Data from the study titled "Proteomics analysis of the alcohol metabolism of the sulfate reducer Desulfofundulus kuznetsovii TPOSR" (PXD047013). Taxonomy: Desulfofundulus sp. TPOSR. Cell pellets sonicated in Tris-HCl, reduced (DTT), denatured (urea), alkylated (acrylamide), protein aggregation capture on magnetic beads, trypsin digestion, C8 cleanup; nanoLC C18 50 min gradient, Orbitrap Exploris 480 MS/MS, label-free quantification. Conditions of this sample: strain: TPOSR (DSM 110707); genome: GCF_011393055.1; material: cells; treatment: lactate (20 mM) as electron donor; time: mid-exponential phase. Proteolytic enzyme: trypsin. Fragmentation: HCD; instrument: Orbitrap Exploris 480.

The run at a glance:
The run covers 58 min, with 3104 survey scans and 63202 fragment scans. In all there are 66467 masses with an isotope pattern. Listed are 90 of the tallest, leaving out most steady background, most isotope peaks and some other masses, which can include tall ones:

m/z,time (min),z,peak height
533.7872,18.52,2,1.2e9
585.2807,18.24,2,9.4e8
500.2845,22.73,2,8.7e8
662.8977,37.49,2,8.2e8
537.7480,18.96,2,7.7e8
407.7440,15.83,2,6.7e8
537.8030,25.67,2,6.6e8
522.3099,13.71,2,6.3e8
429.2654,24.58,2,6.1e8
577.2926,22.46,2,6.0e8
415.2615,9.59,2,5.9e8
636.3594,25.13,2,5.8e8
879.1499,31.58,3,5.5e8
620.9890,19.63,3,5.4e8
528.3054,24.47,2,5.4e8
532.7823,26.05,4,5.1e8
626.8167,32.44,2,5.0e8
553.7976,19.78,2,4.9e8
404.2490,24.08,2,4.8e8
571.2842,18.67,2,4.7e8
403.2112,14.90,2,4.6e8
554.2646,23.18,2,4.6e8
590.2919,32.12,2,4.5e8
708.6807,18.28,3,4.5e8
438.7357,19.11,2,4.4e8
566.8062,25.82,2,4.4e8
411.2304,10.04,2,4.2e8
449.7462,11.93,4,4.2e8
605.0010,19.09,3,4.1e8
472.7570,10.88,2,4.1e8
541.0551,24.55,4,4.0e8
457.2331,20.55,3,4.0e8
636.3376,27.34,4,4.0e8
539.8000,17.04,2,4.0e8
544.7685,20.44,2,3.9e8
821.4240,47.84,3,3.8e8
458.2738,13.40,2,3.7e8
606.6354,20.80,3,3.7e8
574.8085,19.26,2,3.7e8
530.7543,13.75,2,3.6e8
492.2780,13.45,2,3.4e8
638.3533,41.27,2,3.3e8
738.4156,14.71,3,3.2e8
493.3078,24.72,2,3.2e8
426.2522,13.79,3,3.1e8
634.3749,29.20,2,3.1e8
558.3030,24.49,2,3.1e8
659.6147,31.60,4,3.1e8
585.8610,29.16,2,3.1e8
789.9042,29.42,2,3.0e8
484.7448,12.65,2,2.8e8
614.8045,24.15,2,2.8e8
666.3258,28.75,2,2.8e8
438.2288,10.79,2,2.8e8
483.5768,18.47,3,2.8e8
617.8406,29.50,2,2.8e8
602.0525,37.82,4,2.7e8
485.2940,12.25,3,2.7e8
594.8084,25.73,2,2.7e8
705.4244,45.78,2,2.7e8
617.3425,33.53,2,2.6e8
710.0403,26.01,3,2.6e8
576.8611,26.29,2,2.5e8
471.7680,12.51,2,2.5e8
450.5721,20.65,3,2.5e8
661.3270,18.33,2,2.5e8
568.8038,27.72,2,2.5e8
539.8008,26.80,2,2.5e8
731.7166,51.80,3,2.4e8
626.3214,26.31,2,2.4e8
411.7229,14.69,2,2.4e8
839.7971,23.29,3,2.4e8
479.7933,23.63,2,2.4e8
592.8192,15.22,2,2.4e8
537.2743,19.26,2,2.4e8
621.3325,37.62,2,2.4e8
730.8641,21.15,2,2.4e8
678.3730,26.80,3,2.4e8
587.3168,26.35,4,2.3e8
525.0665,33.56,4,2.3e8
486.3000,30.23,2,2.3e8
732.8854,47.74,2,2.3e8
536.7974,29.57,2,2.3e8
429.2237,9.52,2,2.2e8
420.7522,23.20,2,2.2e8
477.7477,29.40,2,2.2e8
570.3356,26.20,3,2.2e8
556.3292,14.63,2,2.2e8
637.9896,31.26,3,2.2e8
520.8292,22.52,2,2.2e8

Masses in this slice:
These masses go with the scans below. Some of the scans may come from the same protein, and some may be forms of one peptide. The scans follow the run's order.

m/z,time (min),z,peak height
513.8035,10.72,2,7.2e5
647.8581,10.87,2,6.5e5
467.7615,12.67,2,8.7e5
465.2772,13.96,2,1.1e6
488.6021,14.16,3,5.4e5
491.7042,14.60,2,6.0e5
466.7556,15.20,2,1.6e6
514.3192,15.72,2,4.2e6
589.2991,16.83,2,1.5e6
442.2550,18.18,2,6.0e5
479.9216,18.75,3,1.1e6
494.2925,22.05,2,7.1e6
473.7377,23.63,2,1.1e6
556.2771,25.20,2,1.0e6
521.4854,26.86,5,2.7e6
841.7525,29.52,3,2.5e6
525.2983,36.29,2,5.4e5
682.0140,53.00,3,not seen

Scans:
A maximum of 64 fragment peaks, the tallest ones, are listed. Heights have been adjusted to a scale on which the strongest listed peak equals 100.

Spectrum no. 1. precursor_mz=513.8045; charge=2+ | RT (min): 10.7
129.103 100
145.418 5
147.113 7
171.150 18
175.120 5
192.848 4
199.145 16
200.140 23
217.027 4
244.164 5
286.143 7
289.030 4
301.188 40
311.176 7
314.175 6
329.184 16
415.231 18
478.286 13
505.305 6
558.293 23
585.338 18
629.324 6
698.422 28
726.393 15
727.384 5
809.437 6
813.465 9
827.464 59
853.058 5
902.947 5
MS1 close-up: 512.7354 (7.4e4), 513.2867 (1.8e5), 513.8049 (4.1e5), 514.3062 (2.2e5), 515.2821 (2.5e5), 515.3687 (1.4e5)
Identified fragments: {"147.113": "y1 +K", "301.188": "y3 +PG", "415.231": "y4 +N", "585.338": "y6 +AV", "698.422": "y7 +L", "827.464": "y8 +E", "478.286": "y9++ +K", "200.140": "b2 +AK", "329.184": "b3 +E", "129.103": "y1-H2O", "311.176": "b3-H2O", "314.175": "int ELA"}
Match: AKELAVNPGK (0.99)

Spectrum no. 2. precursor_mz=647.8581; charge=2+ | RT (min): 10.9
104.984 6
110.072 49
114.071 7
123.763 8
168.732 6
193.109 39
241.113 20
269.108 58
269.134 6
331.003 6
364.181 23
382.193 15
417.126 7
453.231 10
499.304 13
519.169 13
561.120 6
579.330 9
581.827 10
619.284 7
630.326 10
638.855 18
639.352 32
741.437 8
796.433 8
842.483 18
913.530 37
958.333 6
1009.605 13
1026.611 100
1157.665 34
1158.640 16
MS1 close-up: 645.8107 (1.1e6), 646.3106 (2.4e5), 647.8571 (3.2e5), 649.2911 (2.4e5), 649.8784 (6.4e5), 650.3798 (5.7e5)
Identified fragments: {"499.304": "y4", "741.437": "y6 +NK", "842.483": "y7 +T", "913.530": "y8 +A", "1026.611": "y9 +L", "1157.665": "y10 +M", "579.330": "y10++", "269.108": "b2 +HM", "382.193": "b3 +L", "453.231": "b4 +A", "796.433": "b7 +TNK", "581.827": "b10++ +PLR", "1009.605": "y9-NH3", "364.181": "b3-H2O", "241.113": "a2", "638.855": "precursor-H2O++", "639.352": "precursor-NH3++", "110.072": "immonium H"}
Match: HMLATNKPLRN (0.99)

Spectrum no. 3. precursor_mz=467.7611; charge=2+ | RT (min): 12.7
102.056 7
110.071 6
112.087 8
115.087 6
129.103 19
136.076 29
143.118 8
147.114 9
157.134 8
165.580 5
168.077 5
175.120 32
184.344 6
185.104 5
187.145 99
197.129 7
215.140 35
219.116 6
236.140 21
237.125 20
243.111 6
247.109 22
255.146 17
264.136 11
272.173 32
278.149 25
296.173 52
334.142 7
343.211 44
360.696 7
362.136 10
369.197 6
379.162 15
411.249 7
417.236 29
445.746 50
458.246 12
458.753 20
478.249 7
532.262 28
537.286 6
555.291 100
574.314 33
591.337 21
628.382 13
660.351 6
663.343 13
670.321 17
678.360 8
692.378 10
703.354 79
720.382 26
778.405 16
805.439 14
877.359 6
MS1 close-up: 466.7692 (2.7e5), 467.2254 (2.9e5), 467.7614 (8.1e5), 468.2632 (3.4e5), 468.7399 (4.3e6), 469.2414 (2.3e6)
Identified fragments: {"175.120": "y1 +R", "272.173": "y2 +P", "591.337": "y4 +YR", "296.173": "y4++", "720.382": "y5 +E", "360.696": "y5++", "417.236": "y6++ +L", "215.140": "b2 +TL", "663.343": "b5 +EYR", "255.146": "y2-NH3", "411.249": "y3-NH3", "574.314": "y4-NH3", "703.354": "y5-NH3", "197.129": "b2-H2O", "187.145": "a2", "458.753": "precursor-H2O++", "102.056": "immonium E", "112.087": "immonium R-NH3", "136.076": "immonium Y"}
Match: TLEYRPR (0.95)

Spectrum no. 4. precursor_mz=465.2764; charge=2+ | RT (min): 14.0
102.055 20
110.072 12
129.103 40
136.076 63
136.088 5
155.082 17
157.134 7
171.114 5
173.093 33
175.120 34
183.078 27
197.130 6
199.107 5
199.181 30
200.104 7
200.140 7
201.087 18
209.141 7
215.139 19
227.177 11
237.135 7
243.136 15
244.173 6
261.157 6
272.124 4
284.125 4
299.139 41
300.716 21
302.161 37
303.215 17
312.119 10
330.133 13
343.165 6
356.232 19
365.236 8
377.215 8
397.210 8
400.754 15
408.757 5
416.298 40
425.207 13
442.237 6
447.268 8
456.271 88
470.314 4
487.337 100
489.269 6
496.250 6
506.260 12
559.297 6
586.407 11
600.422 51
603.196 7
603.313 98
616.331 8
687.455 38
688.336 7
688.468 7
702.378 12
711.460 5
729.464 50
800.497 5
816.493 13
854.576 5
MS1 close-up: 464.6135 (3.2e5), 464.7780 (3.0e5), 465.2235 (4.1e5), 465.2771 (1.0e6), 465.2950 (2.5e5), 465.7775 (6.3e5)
Identified fragments: {"175.120": "y1 +R", "303.215": "y2 +K", "416.298": "y3 +L", "487.337": "y4 +A", "244.173": "y4++", "600.422": "y5 +L", "300.716": "y5++", "729.464": "y6 +E", "365.236": "y6++", "800.497": "y7 +A", "400.754": "y7++", "201.087": "b2 +EA", "330.133": "b3 +E", "470.314": "y4-NH3", "711.460": "y6-H2O", "356.232": "y6-H2O++", "183.078": "b2-H2O", "312.119": "b3-H2O", "425.207": "b4-H2O", "102.055": "a1", "173.093": "a2", "456.271": "precursor-H2O++", "215.139": "int EL-CO", "243.136": "int EL"}
Match: EAELALKR (0.99)

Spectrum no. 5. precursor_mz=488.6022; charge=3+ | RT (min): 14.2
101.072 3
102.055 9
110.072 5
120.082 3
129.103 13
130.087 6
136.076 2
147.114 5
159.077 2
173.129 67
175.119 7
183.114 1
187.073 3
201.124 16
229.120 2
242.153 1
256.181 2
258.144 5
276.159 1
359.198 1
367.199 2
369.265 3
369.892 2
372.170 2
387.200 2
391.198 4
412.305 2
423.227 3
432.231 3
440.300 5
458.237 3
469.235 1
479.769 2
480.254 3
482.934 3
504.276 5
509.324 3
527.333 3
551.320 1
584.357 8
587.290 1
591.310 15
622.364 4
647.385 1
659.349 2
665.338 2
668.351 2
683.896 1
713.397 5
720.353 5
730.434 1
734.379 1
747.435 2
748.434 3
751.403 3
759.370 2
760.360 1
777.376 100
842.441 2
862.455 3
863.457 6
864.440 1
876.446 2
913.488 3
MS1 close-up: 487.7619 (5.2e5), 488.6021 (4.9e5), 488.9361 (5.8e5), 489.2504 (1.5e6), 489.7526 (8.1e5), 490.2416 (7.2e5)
Identified fragments: {"147.114": "y1 +K", "276.159": "y2 +E", "423.227": "y3 +F", "551.320": "y4 +K", "622.364": "y5 +A", "751.403": "y6 +E", "469.235": "y8++ +GE", "256.181": "b2 +RV", "369.265": "b3 +L", "440.300": "b4 +A", "527.333": "b5 +S", "584.357": "b6 +G", "713.397": "b7 +E", "842.441": "b8 +E", "913.488": "b9 +A", "659.349": "b12++ +KFE", "129.103": "y1-H2O", "130.087": "y1-NH3", "258.144": "y2-H2O", "734.379": "y6-NH3", "367.199": "y6-H2O++", "509.324": "b5-H2O", "412.305": "a4", "482.934": "precursor-NH3+++", "102.055": "immonium E", "120.082": "immonium F"}
Match: RVLASGEEAKFEK (0.99)

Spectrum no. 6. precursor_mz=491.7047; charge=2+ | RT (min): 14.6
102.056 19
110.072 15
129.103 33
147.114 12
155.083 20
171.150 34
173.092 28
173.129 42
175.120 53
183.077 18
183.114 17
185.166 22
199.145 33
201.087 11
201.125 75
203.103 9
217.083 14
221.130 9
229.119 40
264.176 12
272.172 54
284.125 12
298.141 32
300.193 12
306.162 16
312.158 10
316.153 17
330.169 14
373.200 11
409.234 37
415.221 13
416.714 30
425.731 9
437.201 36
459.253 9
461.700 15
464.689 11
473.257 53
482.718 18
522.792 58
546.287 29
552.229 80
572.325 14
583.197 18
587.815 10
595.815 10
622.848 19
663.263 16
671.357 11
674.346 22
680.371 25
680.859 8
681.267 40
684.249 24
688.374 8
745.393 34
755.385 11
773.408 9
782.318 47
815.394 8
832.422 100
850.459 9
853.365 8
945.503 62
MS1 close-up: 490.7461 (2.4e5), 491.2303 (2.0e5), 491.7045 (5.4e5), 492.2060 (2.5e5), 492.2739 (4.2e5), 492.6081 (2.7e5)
Identified fragments: {"175.120": "y1 +R", "306.162": "y2 +M", "437.201": "y3 +M", "552.229": "y4 +D", "681.267": "y5 +E", "782.318": "y6 +T", "853.365": "y7 +A", "201.087": "b2 +EA", "663.263": "y5-H2O", "183.077": "b2-H2O", "284.125": "b3-H2O", "102.056": "a1", "173.092": "a2"}
Match: EATEDMMR (0.99)
Apparently also in the isolation window: IDTVVISAQHHPR, 3+, precursor 491.61. Ions: b2 229.119, y2 272.172, b3 330.169, y3 409.234, y4 546.287, y5 674.346, y6 745.393, y7 832.422, y8 945.503

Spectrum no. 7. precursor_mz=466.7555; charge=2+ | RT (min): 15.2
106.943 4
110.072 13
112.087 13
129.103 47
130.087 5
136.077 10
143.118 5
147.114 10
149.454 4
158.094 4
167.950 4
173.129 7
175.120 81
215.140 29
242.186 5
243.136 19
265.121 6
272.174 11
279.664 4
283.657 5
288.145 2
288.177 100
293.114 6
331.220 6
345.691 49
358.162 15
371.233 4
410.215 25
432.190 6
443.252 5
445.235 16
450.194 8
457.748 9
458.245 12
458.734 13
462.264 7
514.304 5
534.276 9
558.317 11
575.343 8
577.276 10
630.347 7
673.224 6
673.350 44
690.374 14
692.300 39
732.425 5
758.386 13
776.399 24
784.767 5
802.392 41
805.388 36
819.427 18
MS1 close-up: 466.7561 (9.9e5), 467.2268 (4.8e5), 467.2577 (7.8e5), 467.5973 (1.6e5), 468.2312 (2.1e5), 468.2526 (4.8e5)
Identified fragments: {"175.120": "y1 +R", "331.220": "y2 +R", "462.264": "y3 +M", "575.343": "y4 +I", "288.177": "y4++", "690.374": "y5 +D", "345.691": "y5++", "819.427": "y6 +E", "410.215": "y6++", "243.136": "b2 +IE", "358.162": "b3 +D", "758.386": "b6 +IMR", "158.094": "y1-NH3", "445.235": "y3-NH3", "558.317": "y4-NH3", "279.664": "y4-NH3++", "673.350": "y5-NH3", "802.392": "y6-NH3", "215.140": "a2", "457.748": "precursor-H2O++", "458.245": "precursor-NH3++", "112.087": "immonium R-NH3"}
Match: IEDIMRR (0.99)

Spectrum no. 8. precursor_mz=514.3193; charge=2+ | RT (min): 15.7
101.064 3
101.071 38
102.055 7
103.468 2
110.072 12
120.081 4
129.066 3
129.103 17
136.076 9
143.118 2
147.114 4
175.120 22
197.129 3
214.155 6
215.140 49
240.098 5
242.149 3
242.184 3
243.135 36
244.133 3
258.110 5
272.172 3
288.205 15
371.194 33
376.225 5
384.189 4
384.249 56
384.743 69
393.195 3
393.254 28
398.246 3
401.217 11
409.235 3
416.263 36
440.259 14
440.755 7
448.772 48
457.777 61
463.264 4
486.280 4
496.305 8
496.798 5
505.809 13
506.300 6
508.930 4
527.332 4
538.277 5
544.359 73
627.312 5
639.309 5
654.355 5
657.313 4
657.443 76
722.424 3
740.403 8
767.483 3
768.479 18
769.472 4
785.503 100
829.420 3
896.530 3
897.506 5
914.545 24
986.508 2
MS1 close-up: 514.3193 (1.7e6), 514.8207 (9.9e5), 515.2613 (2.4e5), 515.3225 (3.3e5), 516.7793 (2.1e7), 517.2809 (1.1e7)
Identified fragments: {"175.120": "y1 +R", "288.205": "y2 +L", "416.263": "y3 +Q", "544.359": "y4 +K", "657.443": "y5 +L", "785.503": "y6 +Q", "393.254": "y6++", "914.545": "y7 +E", "457.777": "y7++", "243.135": "b2 +LE", "371.194": "b3 +Q", "527.332": "y4-NH3", "768.479": "y6-NH3", "384.743": "y6-NH3++", "896.530": "y7-H2O", "448.772": "y7-H2O++", "722.424": "b6-H2O", "215.140": "a2", "505.809": "precursor-NH3++", "214.155": "int QL-CO", "240.098": "int EQ-H2O", "242.149": "int QL", "258.110": "int EQ", "101.071": "immonium Q", "102.055": "immonium E"}
Match: LEQLKQLR (0.99)

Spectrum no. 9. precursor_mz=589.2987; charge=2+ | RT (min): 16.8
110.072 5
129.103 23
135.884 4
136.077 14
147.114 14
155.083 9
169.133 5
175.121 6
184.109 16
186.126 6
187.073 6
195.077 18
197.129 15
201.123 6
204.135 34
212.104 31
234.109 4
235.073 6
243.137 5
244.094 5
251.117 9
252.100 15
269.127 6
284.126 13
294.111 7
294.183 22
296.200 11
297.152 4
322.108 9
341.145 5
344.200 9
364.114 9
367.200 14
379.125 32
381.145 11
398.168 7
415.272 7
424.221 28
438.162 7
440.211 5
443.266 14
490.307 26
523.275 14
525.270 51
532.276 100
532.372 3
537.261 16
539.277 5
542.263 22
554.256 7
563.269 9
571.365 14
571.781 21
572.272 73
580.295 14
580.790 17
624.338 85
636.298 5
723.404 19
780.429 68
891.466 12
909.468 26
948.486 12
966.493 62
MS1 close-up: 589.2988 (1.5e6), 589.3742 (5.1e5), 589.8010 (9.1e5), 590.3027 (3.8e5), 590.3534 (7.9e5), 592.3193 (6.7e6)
Identified fragments: {"147.114": "y1 +K", "204.135": "y2 +G", "367.200": "y3 +Y", "424.221": "y4 +G", "525.270": "y5 +T", "624.338": "y6 +V", "723.404": "y7 +V", "780.429": "y8 +G", "909.468": "y9 +E", "966.493": "y10 +G", "532.276": "y11++ +P", "212.104": "b2 +NP", "269.127": "b3 +G", "398.168": "b4 +E", "554.256": "b6 +GV", "129.103": "y1-H2O", "186.126": "y2-H2O", "891.466": "y9-H2O", "948.486": "y10-H2O", "523.275": "y11-H2O++", "195.077": "b2-NH3", "251.117": "b3-H2O", "252.100": "b3-NH3", "381.145": "b4-NH3", "438.162": "b5-NH3", "636.298": "b7-NH3", "184.109": "a2", "580.295": "precursor-H2O++", "580.790": "precursor-NH3++", "155.083": "int PG", "187.073": "int GE", "201.123": "int VT", "244.094": "int GEG", "284.126": "int PGE", "341.145": "int PGEG", "136.077": "immonium Y"}
Match: NPGEGVVTGYGK (0.99)

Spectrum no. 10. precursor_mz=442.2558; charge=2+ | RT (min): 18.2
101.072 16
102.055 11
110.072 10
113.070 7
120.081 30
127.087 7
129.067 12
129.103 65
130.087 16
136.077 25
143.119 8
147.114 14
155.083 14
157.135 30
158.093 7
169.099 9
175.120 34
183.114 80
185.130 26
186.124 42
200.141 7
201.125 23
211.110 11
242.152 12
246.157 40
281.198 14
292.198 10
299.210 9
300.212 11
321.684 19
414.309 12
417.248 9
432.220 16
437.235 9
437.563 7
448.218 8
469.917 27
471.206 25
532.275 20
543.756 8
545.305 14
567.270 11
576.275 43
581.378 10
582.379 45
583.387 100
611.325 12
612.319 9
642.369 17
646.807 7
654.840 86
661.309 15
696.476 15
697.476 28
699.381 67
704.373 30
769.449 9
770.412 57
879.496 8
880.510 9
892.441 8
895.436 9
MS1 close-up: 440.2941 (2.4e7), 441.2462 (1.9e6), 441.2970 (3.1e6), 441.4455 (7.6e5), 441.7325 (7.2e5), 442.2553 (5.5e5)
Identified fragments: {"175.120": "y1 +R", "246.157": "y2 +A", "432.220": "y4 +AD", "545.305": "y5 +L", "642.369": "y6 +P", "321.684": "y6++", "699.381": "y7 +G", "770.412": "y8 +A", "185.130": "b2 +IA", "242.152": "b3 +G", "158.093": "y1-NH3", "157.135": "a2"}
Match: IAGPLADAR (0.99)

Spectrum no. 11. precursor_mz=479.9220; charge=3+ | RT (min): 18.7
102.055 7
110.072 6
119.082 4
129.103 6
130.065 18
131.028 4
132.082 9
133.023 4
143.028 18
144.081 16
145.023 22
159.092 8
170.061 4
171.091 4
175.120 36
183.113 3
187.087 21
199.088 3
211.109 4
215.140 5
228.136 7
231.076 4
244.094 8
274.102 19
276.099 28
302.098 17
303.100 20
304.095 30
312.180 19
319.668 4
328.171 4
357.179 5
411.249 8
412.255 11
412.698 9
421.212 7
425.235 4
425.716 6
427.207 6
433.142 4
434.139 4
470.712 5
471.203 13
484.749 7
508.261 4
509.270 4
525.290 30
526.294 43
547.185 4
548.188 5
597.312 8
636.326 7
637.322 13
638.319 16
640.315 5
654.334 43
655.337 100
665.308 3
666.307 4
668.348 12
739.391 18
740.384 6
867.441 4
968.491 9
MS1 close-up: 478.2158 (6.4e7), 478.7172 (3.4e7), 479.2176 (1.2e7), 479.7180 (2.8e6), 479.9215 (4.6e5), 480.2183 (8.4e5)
Identified fragments: {"175.120": "y1 +R", "427.207": "y3 +HD", "597.312": "y5 +GL", "668.348": "y6 +A", "739.391": "y7 +A", "867.441": "y8 +Q", "968.491": "y9 +T", "484.749": "y9++", "228.136": "b2 +LN", "357.179": "b3 +E", "425.716": "y8-NH3++", "211.109": "b2-NH3", "102.055": "immonium E", "110.072": "immonium H"}
Match: LNEITQAAGLHDR (0.99)

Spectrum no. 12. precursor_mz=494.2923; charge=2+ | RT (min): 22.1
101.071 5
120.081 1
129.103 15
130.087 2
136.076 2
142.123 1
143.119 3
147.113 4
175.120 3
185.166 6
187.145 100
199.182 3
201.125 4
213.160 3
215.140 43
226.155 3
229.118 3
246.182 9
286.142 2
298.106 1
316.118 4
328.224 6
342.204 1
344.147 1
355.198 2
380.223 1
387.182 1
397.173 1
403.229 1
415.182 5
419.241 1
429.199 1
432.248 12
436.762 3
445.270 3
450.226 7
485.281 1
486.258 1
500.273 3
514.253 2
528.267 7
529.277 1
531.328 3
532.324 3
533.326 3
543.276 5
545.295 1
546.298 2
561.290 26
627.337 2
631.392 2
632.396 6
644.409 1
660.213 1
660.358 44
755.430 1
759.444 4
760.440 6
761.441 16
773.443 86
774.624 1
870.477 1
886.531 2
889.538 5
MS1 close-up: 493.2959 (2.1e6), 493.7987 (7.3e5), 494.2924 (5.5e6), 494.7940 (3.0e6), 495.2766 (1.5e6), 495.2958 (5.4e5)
Identified fragments: {"147.113": "y1 +K", "660.358": "y5", "773.443": "y6 +I", "886.531": "y7 +L", "215.140": "b2 +TL", "328.224": "b3 +I", "129.103": "y1-H2O", "130.087": "y1-NH3", "755.430": "y6-H2O", "187.145": "a2", "201.125": "int ID-CO", "229.118": "int ID", "286.142": "int DK[+42.0106]", "342.204": "int LID", "514.253": "int IDK[+42.0106]D", "143.119": "immonium K(ac)"}
Match: TLIDK[+42.0106]DLK (0.55)

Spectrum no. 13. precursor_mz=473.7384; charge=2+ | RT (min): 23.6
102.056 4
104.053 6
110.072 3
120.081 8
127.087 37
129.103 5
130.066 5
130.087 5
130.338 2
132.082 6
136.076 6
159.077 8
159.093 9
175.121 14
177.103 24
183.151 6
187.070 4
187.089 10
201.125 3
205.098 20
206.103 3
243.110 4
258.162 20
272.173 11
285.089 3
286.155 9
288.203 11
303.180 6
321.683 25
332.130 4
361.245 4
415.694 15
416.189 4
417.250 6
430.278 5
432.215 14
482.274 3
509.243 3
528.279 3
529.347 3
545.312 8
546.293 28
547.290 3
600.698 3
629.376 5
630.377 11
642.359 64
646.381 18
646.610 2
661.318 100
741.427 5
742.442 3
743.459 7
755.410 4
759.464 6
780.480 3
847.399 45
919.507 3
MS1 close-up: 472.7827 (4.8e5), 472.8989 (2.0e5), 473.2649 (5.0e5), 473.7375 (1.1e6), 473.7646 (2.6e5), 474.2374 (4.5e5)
Identified fragments: {"175.121": "y1 +R", "288.203": "y2 +L", "417.250": "y3 +E", "546.293": "y4 +E", "661.318": "y5 +D", "847.399": "y6 +W", "286.155": "b2 +VW", "528.279": "y4-H2O", "415.694": "y6-NH3++", "258.162": "a2", "102.056": "immonium E", "159.093": "immonium W"}
Match: VWDEELR (0.99)

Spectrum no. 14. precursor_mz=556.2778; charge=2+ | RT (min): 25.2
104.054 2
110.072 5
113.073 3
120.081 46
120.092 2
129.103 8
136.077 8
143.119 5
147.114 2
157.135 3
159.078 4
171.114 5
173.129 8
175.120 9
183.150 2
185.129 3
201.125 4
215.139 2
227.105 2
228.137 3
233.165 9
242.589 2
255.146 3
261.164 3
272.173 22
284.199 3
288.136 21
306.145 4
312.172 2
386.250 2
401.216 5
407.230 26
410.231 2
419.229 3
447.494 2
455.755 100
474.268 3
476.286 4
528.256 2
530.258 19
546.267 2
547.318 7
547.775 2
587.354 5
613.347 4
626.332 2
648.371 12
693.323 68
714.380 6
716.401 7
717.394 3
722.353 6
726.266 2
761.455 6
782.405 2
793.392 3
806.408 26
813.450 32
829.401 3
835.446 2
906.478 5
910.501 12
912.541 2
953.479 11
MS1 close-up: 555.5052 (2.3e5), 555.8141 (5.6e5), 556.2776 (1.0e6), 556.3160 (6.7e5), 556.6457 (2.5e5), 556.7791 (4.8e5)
Identified fragments: {"175.120": "y1 +R", "272.173": "y2 +P", "401.216": "y3 +E", "530.258": "y4 +E", "693.323": "y5 +Y", "806.408": "y6 +L", "953.479": "y7 +F", "159.078": "b2 +GT", "306.145": "b3 +F", "419.229": "b4 +L", "255.146": "y2-NH3", "288.136": "b3-H2O", "227.105": "int EP", "120.081": "immonium F", "136.077": "immonium Y"}
Match: GTFLYEEPR (0.99)
Apparently also in the isolation window: LSPPELVAER, 2+, precursor 555.81. Ions: b2 201.125, y4 474.268, y5 587.354, y6 716.401, y7 813.450, y8 910.501

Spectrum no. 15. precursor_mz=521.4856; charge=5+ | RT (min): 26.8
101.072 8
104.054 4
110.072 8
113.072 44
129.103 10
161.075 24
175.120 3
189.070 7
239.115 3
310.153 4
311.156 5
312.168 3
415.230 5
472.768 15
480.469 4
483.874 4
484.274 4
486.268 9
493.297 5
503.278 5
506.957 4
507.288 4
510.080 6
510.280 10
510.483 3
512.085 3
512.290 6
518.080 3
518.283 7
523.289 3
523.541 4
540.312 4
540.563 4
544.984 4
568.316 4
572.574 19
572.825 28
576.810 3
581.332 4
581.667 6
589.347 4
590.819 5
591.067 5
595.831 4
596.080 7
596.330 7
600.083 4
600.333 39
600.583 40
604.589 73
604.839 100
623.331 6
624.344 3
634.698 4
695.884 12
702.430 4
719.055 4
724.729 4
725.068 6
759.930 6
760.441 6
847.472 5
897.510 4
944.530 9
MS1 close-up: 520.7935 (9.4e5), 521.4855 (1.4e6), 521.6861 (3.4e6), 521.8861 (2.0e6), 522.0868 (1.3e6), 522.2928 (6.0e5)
Identified fragments: {"415.230": "y5", "486.268": "y6 +A", "623.331": "y7 +H", "312.168": "y7++", "695.884": "y13++", "759.930": "y14++ +K", "506.957": "y14+++", "483.874": "y21^5", "510.080": "y22^5 +M", "189.070": "b2 +GM", "129.103": "y1-H2O", "161.075": "a2", "518.080": "precursor-NH3^5", "101.072": "immonium Q", "104.054": "immonium M", "110.072": "immonium H", "507.288": "y14+++ isotope", "510.280": "y22^5 isotope", "510.483": "y22^5 2nd isotope", "518.283": "precursor-NH3^5 isotope"}
Match: GMQERLEQLKQLREQIHAGGGPK (0.90)

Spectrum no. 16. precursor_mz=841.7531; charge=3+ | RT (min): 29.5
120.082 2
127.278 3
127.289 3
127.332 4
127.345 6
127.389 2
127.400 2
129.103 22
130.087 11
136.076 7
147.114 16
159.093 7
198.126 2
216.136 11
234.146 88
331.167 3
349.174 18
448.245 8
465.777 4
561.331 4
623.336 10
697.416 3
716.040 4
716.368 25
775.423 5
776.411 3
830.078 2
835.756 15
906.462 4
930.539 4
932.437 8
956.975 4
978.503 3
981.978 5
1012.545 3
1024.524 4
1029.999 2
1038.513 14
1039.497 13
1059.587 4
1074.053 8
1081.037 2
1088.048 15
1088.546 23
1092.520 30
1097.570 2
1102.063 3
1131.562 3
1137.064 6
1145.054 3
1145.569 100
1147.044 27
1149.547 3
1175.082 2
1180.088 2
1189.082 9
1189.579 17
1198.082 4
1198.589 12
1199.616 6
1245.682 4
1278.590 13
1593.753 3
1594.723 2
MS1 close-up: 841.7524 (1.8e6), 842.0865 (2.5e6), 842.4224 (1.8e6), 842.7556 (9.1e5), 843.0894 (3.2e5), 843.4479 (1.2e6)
Identified fragments: nothing assigned
Match: no reliable match

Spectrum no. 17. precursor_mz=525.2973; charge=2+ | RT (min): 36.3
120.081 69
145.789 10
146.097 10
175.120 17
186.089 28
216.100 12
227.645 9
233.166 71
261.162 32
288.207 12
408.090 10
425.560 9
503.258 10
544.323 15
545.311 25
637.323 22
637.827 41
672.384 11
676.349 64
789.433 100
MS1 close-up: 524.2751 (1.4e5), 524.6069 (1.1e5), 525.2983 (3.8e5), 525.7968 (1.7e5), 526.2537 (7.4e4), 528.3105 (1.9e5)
Identified fragments: {"175.120": "y1 +R", "288.207": "y2 +L", "545.311": "y4 +QE", "676.349": "y5 +M", "789.433": "y6 +L", "261.162": "b2 +FL", "233.166": "a2", "120.081": "immonium F"}
Match: FLLMQELR (0.99)

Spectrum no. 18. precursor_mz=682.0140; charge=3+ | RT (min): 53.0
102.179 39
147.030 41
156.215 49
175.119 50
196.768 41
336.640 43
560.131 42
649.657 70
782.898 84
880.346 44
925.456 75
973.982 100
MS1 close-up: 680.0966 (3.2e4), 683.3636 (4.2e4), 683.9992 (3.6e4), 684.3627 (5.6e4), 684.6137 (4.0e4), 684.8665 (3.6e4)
Identified fragments: nothing assigned
Match: none found

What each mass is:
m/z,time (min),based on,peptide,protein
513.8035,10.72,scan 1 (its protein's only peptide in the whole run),AKELAVNPGK,4Fe-4S ferredoxin-type domain-containing protein (A0A1M6E9N3) (rests on one peptide)
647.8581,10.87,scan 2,HMLATNKPLRN,3-hydroxyacyl-CoA dehydrogenase (A0A1M6GSR3)
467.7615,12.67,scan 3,TLEYRPR,3-hydroxyacyl-CoA dehydrogenase (A0A1M6GSR3)
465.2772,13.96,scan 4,EAELALKR,DUF3883 domain-containing protein (A0A6N7ISX4)
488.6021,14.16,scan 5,RVLASGEEAKFEK,DUF3883 domain-containing protein (A0A6N7ISX4)
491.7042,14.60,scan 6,EATEDMMR,Magnesium transporter MgtE (A0A1M6A7Z6)
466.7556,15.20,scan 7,IEDIMRR,Magnesium transporter MgtE (A0A1M6A7Z6)
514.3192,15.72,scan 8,LEQLKQLR,Propionyl-CoA carboxylase beta chain (A0A1M6BJH0)
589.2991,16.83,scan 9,NPGEGVVTGYGK,Propionyl-CoA carboxylase beta chain (A0A1M6BJH0)
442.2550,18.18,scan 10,IAGPLADAR,DUF3883 domain-containing protein (A0A6N7ISX4)
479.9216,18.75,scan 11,LNEITQAAGLHDR,DUF234 domain-containing protein (A0A1M6ART3)
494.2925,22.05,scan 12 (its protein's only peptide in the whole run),TLIDK[+42.0106]DLK (uncertain),"Helix-turn-helix domain-containing protein (A0A6N7IQD2), if the peptide is right (rests on one peptide)"
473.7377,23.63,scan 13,VWDEELR,DUF234 domain-containing protein (A0A1M6ART3)
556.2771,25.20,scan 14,GTFLYEEPR,DUF234 domain-containing protein (A0A1M6ART3)
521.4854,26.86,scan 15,GMQERLEQLKQLREQIHAGGGPK,Propionyl-CoA carboxylase beta chain (A0A1M6BJH0)
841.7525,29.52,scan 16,unknown,-
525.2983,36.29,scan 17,FLLMQELR,DUF234 domain-containing protein (A0A1M6ART3)
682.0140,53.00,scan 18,unknown,-

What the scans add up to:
- Scans 2 and 3: 2 peptides of 3-hydroxyacyl-CoA dehydrogenase (SAMN02745219_01818, A0A1M6GSR3, Desulfofundulus thermosubterraneus). These scans cover residues 324-330 and 797-807 of its 807 residues.
- Scans 4, 5 and 10: 3 peptides of DUF3883 domain-containing protein (GFC01_12355, A0A6N7ISX4, Desulfofundulus thermobenzoicus). These scans cover residues 530-542, 966-974 and 997-1004 of its 1207 residues.
- Scans 6 and 7: 2 peptides of Magnesium transporter MgtE (SAMN02745219_00046, A0A1M6A7Z6, Desulfofundulus thermosubterraneus). These scans cover residues 198-204 and 255-262 of its 450 residues.
- Scans 8, 9 and 15: 3 peptides of Propionyl-CoA carboxylase beta chain (SAMN02745219_00417, A0A1M6BJH0, Desulfofundulus thermosubterraneus). These scans cover residues 2-24 and 67-78 of its 511 residues.
- Scans 11, 13, 14 and 17: 4 peptides of DUF234 domain-containing protein (SAMN02745219_00243, A0A1M6ART3, Desulfofundulus thermosubterraneus). These scans cover residues 126-132, 224-240 and 259-271 of its 473 residues.